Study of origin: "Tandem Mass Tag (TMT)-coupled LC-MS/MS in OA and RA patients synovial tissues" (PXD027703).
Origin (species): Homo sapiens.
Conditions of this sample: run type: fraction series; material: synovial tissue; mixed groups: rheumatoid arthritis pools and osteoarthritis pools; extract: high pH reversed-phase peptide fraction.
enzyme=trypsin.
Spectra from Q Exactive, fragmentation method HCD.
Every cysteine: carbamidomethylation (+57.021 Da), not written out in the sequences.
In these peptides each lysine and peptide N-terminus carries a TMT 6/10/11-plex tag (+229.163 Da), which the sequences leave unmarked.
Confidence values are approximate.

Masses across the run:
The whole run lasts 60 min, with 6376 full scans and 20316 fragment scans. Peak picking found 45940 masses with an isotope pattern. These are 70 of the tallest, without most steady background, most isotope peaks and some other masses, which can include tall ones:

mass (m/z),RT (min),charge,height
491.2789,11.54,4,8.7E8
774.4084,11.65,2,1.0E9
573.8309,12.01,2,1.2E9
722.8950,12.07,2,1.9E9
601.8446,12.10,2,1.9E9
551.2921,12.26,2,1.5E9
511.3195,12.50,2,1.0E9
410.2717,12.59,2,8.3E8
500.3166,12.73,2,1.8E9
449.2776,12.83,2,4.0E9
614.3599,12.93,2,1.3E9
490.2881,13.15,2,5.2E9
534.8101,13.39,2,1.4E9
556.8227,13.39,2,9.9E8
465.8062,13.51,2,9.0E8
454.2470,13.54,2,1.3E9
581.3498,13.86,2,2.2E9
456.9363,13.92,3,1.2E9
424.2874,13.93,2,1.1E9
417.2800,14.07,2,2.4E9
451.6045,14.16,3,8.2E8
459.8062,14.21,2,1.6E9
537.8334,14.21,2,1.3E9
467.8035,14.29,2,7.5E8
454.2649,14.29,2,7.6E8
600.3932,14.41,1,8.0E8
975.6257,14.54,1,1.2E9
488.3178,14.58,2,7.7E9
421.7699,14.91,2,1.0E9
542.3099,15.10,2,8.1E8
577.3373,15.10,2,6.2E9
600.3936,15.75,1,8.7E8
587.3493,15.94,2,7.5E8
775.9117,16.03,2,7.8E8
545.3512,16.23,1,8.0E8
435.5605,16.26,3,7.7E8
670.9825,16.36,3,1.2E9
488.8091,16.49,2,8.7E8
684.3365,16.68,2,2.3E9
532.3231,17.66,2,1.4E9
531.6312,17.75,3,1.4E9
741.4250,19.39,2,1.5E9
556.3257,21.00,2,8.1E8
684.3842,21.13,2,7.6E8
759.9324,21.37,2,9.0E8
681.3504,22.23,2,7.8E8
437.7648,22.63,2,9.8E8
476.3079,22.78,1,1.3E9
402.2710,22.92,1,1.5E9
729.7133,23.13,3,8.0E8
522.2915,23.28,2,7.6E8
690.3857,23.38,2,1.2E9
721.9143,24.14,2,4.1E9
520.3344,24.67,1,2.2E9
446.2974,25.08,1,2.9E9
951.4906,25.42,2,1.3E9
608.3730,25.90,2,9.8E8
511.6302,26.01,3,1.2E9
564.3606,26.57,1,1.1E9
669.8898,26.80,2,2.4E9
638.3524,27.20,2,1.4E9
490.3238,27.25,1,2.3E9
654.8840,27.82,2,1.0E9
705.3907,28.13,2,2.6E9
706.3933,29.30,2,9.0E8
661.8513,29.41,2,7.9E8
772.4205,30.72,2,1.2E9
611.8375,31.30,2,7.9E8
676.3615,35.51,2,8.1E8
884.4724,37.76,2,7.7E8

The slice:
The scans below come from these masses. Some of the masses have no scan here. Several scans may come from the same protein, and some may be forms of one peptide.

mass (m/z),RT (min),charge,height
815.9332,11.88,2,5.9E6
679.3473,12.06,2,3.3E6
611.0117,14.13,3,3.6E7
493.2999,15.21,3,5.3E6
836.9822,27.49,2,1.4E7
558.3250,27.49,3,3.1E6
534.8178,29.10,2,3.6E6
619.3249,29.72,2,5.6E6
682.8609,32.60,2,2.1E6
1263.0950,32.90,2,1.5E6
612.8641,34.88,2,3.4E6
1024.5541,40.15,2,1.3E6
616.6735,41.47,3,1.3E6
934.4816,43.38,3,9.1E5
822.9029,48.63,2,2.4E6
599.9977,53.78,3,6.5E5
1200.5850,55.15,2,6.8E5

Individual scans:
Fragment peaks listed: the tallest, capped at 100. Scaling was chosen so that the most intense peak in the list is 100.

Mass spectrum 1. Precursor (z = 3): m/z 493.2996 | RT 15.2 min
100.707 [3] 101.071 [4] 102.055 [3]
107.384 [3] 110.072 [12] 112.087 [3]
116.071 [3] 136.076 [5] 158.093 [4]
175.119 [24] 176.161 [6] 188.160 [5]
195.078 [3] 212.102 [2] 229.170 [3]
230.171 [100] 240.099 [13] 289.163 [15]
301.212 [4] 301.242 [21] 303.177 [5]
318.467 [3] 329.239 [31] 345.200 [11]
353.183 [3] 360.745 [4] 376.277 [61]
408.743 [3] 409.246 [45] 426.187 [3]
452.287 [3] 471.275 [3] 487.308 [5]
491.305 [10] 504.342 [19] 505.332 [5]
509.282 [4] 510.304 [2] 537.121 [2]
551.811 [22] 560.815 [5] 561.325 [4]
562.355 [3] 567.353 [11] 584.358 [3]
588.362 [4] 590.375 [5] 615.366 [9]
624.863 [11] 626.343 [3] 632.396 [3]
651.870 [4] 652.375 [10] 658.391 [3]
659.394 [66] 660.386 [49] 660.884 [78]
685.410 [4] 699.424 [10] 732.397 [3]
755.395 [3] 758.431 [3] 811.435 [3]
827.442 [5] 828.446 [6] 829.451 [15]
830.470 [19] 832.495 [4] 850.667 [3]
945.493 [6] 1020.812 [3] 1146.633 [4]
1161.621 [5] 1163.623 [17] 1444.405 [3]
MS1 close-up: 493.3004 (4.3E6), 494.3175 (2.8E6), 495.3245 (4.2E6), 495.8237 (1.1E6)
Leading candidate: DKDAVDK
Assignment confidence: fair
Identified fragments:
cleaved tag	230.171
y1	376.277
b3^2	409.246
b6^2	551.811
y6^2	567.353
b1	345.200
y2	491.305
y3	590.375
y5-H2O	758.431

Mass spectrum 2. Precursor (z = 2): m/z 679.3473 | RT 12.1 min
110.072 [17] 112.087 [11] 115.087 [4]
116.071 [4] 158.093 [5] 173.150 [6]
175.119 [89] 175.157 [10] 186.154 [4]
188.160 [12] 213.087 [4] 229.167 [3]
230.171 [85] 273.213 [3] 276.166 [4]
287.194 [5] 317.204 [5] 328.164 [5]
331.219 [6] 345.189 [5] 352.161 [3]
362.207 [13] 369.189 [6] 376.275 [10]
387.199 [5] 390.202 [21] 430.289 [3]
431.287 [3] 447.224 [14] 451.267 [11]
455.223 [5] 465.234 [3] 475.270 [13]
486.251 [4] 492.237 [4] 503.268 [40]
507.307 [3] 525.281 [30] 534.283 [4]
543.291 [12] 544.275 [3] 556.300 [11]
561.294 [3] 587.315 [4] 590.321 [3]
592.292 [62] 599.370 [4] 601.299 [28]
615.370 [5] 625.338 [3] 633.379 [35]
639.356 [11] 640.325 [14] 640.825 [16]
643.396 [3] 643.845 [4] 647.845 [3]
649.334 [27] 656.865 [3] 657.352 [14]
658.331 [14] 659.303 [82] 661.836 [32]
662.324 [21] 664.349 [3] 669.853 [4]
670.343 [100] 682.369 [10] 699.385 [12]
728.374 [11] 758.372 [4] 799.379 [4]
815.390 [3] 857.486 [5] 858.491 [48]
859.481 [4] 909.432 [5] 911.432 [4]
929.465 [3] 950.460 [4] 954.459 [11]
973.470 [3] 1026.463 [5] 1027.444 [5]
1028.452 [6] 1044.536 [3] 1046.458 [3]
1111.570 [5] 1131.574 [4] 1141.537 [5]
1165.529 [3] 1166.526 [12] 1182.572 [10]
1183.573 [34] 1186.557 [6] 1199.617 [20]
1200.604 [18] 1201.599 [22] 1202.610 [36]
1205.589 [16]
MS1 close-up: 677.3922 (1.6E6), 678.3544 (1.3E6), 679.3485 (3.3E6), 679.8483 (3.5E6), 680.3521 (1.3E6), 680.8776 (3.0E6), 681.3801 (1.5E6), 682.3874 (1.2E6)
Leading candidate: CGPDVGRPDR
Assignment confidence: firm
Identified fragments:
p-H2O^2	670.343
y1	175.119
cleaved tag	230.171
b4	659.303
b9^2	592.292
b9	1183.573
int. PDVGR	525.281
b1	390.202
b2	447.224
a1	362.207
y6	699.385
immonium R-NH3	112.087
y6-NH3	682.369
y3-H2O	369.189
y1-NH3	158.093
y3	387.199
b5	758.372
b7^2	486.251
b6	815.390
b3	544.275

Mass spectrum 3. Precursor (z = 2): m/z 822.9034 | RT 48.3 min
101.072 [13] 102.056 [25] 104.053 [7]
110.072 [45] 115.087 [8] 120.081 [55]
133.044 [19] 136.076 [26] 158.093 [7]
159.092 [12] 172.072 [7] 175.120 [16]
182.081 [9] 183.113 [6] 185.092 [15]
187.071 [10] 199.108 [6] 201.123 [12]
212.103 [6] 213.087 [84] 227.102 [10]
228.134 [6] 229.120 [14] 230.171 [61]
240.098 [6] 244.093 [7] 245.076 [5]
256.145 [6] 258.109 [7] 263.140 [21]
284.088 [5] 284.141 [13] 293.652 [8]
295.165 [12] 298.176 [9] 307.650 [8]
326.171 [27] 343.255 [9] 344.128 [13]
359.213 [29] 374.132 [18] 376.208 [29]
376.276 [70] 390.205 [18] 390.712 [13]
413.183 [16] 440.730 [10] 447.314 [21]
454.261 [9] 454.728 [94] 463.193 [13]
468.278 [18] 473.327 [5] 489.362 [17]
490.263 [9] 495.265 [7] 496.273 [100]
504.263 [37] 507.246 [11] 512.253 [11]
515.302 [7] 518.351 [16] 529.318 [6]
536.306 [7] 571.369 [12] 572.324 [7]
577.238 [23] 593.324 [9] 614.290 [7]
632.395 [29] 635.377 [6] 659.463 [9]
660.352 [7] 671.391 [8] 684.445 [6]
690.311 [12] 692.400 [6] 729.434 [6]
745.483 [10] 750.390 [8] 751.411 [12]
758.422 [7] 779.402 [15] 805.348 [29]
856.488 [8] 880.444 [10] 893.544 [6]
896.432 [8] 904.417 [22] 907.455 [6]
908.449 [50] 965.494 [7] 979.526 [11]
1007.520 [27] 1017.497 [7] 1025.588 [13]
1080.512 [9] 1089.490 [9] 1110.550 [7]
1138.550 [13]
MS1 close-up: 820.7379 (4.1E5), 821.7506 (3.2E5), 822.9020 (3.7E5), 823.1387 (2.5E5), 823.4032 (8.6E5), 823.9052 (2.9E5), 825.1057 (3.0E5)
Leading candidate: EHPWEVMPDLY
Assignment confidence: firm
Identified fragments:
b2	496.273
b5^2	454.728
cleaved tag	230.171
b5	908.449
immonium H	110.072
b6^2	504.263
b1	359.213
int. PDL	326.171
b6	1007.520
immonium Y	136.076
immonium E	102.056
a2	468.278
int. PWE	413.183
b4	779.402
b7	1138.550
int. MPD	344.128
immonium W	159.092
y2	295.165
a4	751.411
y4	507.246
a6	979.526
int. PWEV	512.253
y1	182.081
b3	593.324
immonium M	104.053

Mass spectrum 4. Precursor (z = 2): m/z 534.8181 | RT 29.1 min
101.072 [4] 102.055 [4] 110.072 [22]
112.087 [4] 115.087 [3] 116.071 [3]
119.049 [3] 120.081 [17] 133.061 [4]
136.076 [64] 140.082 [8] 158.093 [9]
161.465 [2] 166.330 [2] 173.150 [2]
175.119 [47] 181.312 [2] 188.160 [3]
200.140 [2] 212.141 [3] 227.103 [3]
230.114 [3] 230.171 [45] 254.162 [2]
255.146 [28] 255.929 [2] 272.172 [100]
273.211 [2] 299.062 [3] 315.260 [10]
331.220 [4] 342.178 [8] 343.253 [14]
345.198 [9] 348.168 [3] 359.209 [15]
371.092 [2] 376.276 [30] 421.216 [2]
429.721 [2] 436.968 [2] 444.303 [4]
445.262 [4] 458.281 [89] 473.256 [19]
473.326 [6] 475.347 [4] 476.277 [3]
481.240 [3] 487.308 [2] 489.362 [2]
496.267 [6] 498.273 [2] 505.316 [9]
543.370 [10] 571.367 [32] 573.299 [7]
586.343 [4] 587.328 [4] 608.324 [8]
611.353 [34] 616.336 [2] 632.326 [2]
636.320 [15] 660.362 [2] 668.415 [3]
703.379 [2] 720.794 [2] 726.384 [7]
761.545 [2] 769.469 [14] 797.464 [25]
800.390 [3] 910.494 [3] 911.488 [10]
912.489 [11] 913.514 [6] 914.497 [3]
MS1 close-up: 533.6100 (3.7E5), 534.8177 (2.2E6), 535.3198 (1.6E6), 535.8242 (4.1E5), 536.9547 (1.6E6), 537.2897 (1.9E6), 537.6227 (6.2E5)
Leading candidate: LDIPEPR
Assignment confidence: good
Next best: IDIPEPR, speculative
The I/L forms fit the peaks equally well.
Identified fragments under the best match:
y2	272.172
b2	458.281
y1	175.119
cleaved tag	230.171
y5	611.353
b3	571.367
y2-NH3	255.146
b5	797.464
a5	769.469
b1	343.253
a3	543.370
a1	315.260
y1-NH3	158.093
y6	726.384
immonium R-NH3	112.087
immonium E	102.055
y4-NH3	481.240
b4	668.415
int. PE	227.103
y2-H2O	254.162
y4	498.273

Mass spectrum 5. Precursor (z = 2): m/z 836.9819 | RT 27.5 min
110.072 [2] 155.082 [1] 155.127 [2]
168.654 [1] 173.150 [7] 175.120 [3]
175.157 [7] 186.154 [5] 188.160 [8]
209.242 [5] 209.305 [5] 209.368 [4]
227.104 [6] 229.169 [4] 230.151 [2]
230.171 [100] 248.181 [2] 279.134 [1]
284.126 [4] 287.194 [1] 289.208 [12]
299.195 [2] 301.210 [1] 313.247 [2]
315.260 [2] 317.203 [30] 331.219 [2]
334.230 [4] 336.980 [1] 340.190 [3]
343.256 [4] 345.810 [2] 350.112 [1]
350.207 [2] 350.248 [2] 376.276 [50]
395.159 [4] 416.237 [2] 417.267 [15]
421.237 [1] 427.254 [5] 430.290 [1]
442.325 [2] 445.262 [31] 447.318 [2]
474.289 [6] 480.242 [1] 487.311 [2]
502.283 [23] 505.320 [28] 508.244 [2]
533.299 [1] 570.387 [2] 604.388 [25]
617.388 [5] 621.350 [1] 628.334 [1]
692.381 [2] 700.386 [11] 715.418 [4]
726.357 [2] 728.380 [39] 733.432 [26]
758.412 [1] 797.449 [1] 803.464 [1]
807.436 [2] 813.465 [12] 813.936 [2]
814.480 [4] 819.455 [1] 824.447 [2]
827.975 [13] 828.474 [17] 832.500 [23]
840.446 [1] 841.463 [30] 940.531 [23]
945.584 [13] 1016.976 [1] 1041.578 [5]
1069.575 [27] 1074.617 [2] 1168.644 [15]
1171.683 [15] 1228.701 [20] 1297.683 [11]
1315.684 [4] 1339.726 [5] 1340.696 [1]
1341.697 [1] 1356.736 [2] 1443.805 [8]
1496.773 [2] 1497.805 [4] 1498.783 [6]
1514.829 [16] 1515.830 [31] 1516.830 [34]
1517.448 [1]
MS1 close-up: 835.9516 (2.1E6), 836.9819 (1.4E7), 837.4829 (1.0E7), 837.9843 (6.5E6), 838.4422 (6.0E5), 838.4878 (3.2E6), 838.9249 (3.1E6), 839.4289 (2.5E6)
Leading candidate: SQGPEIVEVEK
Assignment confidence: firm
Identified fragments:
cleaved tag	230.171
y1	376.276
b5	728.380
b2	445.262
b1	317.203
b6	841.463
y2	505.320
b8	1069.575
y4	733.432
y3	604.388
b7	940.531
y5	832.500
b3	502.283
y9	1228.701
p-NH3^2	828.474
y8	1171.683
a2	417.267
b9	1168.644
p-H2O^2	827.975
y6	945.584
a1	289.208
a6	813.465
b10	1297.683
a5	700.386
int. PE	227.104
a3	474.289
a8	1041.578
y10-NH3	1339.726
b2-H2O	427.254
int. GPE	284.126
y4-H2O	715.418
int. PEI	340.190
y7	1074.617
y2-H2O	487.311
int. GP	155.082

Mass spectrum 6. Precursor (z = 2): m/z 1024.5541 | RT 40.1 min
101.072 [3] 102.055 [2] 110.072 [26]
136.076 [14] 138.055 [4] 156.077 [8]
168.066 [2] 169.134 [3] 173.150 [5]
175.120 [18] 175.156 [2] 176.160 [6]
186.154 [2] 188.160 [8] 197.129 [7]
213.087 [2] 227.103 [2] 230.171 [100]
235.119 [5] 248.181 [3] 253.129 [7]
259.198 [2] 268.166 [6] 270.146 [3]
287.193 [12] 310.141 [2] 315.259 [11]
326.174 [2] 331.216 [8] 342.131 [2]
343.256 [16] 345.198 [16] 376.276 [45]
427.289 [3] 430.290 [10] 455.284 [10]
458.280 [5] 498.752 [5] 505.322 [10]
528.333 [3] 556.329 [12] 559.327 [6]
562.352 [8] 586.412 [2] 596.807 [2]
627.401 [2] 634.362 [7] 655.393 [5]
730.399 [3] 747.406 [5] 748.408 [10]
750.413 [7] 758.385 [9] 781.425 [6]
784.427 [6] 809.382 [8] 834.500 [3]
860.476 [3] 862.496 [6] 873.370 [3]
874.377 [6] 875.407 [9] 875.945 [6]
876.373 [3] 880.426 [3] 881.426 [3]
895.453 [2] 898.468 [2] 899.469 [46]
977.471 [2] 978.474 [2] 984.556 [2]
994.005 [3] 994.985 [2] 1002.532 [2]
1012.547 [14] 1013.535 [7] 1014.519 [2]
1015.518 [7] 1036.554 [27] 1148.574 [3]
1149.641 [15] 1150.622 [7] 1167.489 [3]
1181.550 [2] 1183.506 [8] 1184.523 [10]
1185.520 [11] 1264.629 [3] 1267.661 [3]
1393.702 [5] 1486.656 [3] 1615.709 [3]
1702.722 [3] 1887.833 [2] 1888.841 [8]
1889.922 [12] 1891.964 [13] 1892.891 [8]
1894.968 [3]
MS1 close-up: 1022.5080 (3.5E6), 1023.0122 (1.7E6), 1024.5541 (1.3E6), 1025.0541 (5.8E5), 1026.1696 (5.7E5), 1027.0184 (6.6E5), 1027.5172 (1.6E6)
Leading candidate: GPATVEDLPSAFEEK
Assignment confidence: firm
Identified fragments:
cleaved tag	230.171
b7	899.469
y1	376.276
y7	1036.554
y8	1149.641
b8	1012.547
b4	556.329
b1	287.193
y2	505.322
b3	455.284
y3	634.362
b6	784.427
y4	781.425
b5	655.393
y10	1393.702
b11	1267.661
a4	528.333
int. PAT	270.146
a3	427.289
a5	627.401
immonium E	102.055
a8	984.556
a1	259.198
int. DLP	326.174

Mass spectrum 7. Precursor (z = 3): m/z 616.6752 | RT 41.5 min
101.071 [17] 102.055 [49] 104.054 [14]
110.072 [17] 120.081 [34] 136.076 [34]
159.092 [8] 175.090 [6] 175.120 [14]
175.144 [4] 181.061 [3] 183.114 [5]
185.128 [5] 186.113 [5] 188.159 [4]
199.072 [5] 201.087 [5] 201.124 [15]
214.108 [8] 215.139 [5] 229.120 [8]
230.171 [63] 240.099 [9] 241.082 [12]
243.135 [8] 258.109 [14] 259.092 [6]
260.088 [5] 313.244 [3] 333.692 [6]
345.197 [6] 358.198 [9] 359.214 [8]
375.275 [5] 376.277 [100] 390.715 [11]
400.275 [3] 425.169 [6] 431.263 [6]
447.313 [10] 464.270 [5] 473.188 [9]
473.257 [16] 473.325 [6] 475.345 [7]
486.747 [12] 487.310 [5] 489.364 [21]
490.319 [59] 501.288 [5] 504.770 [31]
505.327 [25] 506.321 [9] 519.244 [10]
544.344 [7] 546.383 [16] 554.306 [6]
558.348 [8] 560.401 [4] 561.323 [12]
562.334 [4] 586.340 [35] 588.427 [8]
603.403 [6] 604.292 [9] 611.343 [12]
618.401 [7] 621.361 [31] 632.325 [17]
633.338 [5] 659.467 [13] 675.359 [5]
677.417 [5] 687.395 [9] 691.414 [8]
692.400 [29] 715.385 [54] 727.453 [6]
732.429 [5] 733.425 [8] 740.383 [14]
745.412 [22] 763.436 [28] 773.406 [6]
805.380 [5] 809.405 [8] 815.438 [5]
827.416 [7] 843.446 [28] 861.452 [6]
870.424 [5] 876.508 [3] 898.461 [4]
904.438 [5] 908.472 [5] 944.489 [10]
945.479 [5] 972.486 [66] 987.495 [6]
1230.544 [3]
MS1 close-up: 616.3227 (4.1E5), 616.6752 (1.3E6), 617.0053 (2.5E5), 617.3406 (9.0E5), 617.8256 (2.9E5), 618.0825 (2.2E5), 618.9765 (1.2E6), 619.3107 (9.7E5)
Leading candidate: ENLEQEIAAMNK
Assignment confidence: good
Identified fragments:
y1	376.277
b6	972.486
cleaved tag	230.171
y2	490.319
b4	715.385
immonium E	102.055
b3	586.340
y3	621.361
y4	692.400
b5	843.446
y5	763.436
immonium Q	101.071
b2	473.257
immonium M	104.054
a6	944.489
a3	558.348
b1	359.214

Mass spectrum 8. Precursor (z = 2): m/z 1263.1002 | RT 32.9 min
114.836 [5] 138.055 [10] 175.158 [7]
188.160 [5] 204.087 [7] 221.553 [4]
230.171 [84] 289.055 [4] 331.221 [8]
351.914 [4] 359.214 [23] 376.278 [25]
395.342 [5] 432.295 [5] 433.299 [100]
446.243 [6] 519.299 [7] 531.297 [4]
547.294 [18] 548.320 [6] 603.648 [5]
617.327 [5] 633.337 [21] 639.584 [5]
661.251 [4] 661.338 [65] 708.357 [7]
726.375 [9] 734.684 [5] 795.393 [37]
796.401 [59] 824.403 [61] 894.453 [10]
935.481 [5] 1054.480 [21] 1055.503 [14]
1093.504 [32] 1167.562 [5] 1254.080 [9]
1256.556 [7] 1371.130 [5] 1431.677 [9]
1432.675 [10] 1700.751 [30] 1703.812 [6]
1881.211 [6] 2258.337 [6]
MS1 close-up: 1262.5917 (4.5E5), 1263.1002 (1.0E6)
Leading candidate: ESTNYPGDYTLCVSCDGK with an M+1 precursor
Assignment confidence: firm
Identified fragments:
y2	433.299
cleaved tag	230.171
b4	661.338
b5	824.403
a5	796.401
y5	795.393
b8	1093.504
y13	1700.751
y1	376.278
b1	359.214
y7	1054.480
a4	633.337
b3	547.294
y6	894.453
y10 13C	1432.675
y10	1431.677
p-NH3^2	1254.080
a1	331.221
y4	708.357
a3	519.299
b9	1256.556
b2	446.243
y3	548.320
y8	1167.562
y3-NH3	531.297

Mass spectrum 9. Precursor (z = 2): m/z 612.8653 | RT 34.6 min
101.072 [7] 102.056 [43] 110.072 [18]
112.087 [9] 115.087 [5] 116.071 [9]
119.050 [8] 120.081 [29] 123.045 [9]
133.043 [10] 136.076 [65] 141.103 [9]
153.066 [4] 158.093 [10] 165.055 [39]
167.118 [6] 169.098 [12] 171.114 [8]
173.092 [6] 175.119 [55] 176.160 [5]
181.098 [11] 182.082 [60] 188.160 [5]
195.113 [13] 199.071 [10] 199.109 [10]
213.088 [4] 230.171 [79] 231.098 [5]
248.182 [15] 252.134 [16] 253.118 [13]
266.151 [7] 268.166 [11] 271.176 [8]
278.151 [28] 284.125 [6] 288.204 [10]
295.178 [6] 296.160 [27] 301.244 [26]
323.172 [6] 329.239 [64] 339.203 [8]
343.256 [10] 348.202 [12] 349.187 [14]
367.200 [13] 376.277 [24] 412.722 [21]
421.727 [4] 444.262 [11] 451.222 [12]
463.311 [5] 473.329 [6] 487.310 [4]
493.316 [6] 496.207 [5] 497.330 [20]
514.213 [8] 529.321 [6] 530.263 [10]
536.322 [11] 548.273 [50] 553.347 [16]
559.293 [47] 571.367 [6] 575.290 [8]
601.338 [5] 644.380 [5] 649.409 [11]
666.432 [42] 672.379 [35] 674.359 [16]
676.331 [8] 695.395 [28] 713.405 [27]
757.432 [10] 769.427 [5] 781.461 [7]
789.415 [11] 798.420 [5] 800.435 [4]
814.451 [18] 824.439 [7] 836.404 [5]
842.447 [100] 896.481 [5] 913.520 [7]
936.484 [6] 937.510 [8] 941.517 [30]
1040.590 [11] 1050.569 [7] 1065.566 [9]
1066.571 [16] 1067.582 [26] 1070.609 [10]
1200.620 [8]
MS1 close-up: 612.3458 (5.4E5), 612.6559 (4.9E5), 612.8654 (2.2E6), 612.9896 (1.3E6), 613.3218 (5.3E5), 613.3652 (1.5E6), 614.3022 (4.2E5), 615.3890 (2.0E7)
Leading candidate: VDDLPPALR
Assignment confidence: firm
Identified fragments:
cleaved tag	230.171
b1	329.239
y1	175.119
b3	559.293
y6	666.432
b4	672.379
a1	301.244
y5	553.347
y6-NH3	649.409
y5-NH3	536.322
b2	444.262
y2	288.204
y1-NH3	158.093
immonium R-NH3	112.087
y2-NH3	271.176
b7	937.510
y7	781.461
int. PPA	266.151
y8	896.481
a4	644.380
b5	769.427

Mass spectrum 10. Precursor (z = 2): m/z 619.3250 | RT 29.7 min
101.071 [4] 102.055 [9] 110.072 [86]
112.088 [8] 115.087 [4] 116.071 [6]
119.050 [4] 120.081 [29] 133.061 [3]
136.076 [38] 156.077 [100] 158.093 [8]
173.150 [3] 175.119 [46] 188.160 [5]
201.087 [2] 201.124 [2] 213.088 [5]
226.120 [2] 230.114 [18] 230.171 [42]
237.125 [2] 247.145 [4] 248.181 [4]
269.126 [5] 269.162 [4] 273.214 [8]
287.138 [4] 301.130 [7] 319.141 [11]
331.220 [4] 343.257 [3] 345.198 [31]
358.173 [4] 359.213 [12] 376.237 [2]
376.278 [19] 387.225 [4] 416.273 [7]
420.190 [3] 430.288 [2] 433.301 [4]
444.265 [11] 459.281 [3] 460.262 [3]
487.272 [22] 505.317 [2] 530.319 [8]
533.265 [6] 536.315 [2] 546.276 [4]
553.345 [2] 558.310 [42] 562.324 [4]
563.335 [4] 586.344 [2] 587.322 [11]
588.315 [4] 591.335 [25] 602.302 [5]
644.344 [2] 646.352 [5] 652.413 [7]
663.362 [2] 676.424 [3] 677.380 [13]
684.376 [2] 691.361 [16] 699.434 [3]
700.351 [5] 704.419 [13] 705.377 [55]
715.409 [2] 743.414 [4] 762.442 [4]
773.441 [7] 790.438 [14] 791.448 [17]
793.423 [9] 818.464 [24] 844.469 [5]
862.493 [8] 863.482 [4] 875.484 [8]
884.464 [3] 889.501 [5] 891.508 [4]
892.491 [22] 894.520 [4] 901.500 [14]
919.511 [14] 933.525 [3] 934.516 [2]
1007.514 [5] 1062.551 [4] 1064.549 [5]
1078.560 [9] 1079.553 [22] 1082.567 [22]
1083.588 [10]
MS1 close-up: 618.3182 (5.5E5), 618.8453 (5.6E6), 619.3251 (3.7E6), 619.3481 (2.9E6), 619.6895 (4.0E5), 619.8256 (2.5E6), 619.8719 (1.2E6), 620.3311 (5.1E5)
Leading candidate: EQAFLTYH
Assignment confidence: firm
Identified fragments:
y1	156.077
immonium H	110.072
b4	705.377
b3	558.310
cleaved tag	230.171
immonium Y	136.076
immonium F	120.081
b5	818.464
b2	487.272
b7	1082.567
b6-H2O	901.500
b6	919.511
a4	677.380
b1	359.213
y2	319.141
immonium E	102.055
a3	530.319
y2-H2O	301.130
immonium Q	101.071
a1	331.220
a2	459.281
y3	420.190

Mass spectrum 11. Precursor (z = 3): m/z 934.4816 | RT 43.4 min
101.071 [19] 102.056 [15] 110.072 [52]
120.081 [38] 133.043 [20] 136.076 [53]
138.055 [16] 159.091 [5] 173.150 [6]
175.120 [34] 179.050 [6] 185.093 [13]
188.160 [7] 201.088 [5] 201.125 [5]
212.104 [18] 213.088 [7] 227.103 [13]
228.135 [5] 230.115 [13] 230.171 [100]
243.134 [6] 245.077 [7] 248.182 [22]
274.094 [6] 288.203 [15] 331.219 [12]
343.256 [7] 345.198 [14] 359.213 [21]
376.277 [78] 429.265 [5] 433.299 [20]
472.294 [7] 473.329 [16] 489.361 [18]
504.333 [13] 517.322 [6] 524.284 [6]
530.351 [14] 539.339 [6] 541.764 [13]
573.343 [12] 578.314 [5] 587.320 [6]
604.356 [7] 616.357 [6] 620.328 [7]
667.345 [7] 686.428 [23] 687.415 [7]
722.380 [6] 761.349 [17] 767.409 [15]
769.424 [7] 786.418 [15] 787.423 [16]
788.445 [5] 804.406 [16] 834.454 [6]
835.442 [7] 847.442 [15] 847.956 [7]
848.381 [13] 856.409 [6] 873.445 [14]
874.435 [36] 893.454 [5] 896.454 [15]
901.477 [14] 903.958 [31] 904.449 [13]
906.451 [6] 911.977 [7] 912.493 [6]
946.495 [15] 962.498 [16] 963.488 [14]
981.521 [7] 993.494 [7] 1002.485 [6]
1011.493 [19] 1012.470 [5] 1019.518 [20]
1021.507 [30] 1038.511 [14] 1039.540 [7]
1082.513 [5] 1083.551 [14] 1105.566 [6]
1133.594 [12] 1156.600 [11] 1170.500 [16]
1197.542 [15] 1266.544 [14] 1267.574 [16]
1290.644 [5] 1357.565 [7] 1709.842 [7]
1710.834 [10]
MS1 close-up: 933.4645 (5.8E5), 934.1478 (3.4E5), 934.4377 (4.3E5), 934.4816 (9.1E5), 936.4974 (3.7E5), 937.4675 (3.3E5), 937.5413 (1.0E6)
Leading candidate: SSLSYEDADCVVIIGGASNEAGK with an M+1 precursor
Assignment confidence: firm
Identified fragments:
cleaved tag	230.171
y1	376.277
immonium Y	136.076
y9	1019.518
immonium C(cam)	133.043
y2	433.299
b7	1011.493
y8	962.498
immonium E	102.056
b5	767.409
b9	1197.542
b6	896.454
y3	504.333
b10	1357.565
b4	604.356
y6	834.454
b3	517.322
y4-NH3	616.357
int. IGG	228.135
b8	1082.513

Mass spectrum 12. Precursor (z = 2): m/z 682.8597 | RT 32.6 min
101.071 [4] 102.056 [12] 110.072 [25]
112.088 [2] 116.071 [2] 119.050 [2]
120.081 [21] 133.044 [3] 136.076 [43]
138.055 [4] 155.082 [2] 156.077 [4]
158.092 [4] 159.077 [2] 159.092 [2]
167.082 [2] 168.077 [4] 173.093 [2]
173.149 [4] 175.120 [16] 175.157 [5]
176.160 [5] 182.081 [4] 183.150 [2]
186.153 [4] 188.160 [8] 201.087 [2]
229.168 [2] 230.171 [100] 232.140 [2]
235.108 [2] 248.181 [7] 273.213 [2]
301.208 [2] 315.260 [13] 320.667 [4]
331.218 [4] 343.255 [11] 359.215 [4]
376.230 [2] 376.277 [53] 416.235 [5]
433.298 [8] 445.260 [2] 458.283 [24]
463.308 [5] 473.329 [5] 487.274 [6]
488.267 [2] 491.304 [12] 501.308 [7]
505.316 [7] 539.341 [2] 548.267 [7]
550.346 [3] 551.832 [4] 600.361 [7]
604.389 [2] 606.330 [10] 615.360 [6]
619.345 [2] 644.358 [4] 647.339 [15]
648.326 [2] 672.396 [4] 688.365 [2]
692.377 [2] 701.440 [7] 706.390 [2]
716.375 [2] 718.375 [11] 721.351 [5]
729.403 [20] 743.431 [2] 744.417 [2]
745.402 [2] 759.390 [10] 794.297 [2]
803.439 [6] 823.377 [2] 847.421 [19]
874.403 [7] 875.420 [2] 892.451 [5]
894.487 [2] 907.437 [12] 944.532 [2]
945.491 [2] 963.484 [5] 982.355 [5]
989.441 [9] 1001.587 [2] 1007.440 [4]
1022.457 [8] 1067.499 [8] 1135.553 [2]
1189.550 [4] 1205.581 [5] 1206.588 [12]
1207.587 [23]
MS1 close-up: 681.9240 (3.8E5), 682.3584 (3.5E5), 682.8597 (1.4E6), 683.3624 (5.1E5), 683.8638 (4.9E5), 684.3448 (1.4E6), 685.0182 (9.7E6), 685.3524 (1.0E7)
Leading candidate: IDWDDDK
Assignment confidence: firm
Identified fragments:
cleaved tag	230.171
y1	376.277
b2	458.283
a1	315.260
y2	491.304
y5	907.437
b1	343.255
y3	606.330
b4	759.390
b6	989.441
y6	1022.457
b5	874.403
y4	721.351
b3	644.358
immonium W	159.092

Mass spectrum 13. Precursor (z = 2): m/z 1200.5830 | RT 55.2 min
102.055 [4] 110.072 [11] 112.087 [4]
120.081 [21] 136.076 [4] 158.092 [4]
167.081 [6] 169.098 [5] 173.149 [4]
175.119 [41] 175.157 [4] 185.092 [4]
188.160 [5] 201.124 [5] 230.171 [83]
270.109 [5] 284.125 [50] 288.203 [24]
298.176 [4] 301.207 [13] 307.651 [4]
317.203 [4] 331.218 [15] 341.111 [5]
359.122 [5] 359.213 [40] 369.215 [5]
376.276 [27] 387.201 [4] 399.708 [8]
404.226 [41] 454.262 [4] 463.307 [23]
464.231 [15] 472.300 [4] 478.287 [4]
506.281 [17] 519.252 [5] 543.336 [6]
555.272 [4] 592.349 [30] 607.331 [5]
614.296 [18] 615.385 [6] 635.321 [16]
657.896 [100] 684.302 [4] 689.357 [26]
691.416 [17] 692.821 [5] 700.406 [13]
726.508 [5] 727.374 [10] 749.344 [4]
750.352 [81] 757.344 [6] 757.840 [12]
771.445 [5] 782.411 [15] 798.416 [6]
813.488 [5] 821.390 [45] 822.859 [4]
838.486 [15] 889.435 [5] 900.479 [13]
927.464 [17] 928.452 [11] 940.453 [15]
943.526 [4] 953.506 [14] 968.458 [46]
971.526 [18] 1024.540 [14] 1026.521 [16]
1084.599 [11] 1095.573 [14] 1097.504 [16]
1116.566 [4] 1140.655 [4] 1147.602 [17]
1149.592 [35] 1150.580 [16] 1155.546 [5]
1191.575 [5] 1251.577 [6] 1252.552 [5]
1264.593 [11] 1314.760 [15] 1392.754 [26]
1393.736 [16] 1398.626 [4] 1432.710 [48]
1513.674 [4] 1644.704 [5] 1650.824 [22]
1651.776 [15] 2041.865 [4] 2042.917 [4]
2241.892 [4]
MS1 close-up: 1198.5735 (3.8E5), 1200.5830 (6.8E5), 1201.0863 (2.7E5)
Leading candidate: EFEDAFPADFIAEGIDQTR
Assignment confidence: firm
Identified fragments:
cleaved tag	230.171
b4	750.352
int. PAD	284.125
y13	1432.710
b6	968.458
b5	821.390
y1	175.119
y3	404.226
b1	359.213
y10	1149.592
y6	689.357
y15	1650.824
immonium F	120.081
b2	506.281
b3	635.321
a1	331.218
b9	1251.577
p-H2O^2	1191.575
y8	889.435
y4	519.252
a3	607.331
a2	478.287
immonium E	102.055
y1-NH3	158.092
y3-NH3	387.201
immonium R-NH3	112.087

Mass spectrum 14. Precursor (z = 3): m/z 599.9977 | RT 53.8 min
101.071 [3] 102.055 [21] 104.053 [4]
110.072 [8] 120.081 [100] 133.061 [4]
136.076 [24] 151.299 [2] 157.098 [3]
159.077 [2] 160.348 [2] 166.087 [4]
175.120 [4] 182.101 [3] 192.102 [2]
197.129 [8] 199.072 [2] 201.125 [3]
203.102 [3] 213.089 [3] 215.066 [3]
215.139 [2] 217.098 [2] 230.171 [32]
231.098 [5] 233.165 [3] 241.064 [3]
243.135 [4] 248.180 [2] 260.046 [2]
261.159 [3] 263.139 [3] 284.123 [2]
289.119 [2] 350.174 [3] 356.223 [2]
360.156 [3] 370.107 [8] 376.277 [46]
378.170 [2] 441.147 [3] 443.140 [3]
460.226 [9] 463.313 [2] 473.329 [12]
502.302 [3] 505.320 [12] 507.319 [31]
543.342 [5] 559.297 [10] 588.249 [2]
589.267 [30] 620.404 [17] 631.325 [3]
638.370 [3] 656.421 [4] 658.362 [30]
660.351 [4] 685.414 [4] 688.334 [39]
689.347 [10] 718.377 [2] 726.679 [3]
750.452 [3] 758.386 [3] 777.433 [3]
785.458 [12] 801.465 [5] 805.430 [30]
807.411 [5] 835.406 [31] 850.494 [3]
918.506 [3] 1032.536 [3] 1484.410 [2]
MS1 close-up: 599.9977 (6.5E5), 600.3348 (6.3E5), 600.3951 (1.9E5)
Leading candidate: EDDVFLTELMK
Assignment confidence: firm
Identified fragments:
immonium F	120.081
y1	376.277
b4	688.334
cleaved tag	230.171
y2	507.319
b5	835.406
b3	589.267
immonium E	102.055
y3	620.404
int. LT-H2O	197.129
a5	807.411
int. TE	231.098
int. EL	243.135
immonium M	104.053
int. TE-CO	203.102
int. FL	261.159
y5	850.494
int. TE-H2O	213.089
int. FL-CO	233.165
int. LT	215.139

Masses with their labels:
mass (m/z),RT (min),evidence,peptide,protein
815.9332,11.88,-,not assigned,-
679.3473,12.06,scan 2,CGPDVGRPDR,TAGLN
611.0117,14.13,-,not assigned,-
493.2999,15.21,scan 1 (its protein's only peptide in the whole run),DKDAVDK (uncertain),"S100P, if the peptide is right (rests on one peptide)"
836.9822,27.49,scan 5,SQGPEIVEVEK,MRC1
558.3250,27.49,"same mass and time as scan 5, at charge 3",SQGPEIVEVEK,MRC1
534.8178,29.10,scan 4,LDIPEPR,PLXNB2 (or a close relative)
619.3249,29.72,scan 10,EQAFLTYH,MRC1
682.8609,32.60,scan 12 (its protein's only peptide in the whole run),IDWDDDK,IGHV2-70D (or a close relative) (rests on one peptide)
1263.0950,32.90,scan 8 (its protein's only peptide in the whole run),ESTNYPGDYTLCVSCDGK with an M+1 precursor,CSK (rests on one peptide)
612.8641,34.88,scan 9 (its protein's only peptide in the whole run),VDDLPPALR,GOLM2 (rests on one peptide)
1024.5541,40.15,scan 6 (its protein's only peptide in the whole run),GPATVEDLPSAFEEK,GIPC1 (rests on one peptide)
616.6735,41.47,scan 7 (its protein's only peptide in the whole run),ENLEQEIAAMNK,MFN2 (rests on one peptide)
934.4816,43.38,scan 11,SSLSYEDADCVVIIGGASNEAGK with an M+1 precursor,MRC1
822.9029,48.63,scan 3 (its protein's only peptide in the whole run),EHPWEVMPDLY,RPSA (or a close relative) (rests on one peptide)
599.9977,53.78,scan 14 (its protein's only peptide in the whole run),EDDVFLTELMK,ANKFY1 (rests on one peptide)
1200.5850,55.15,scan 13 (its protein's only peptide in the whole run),EFEDAFPADFIAEGIDQTR,IARS1 (rests on one peptide)

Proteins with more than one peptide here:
- Scans 5, 10 and 11: 3 peptides of Macrophage mannose receptor 1 (MRC1, P22897). These scans cover residues 492-502, 992-999 and 1043-1065 of its 1456 residues.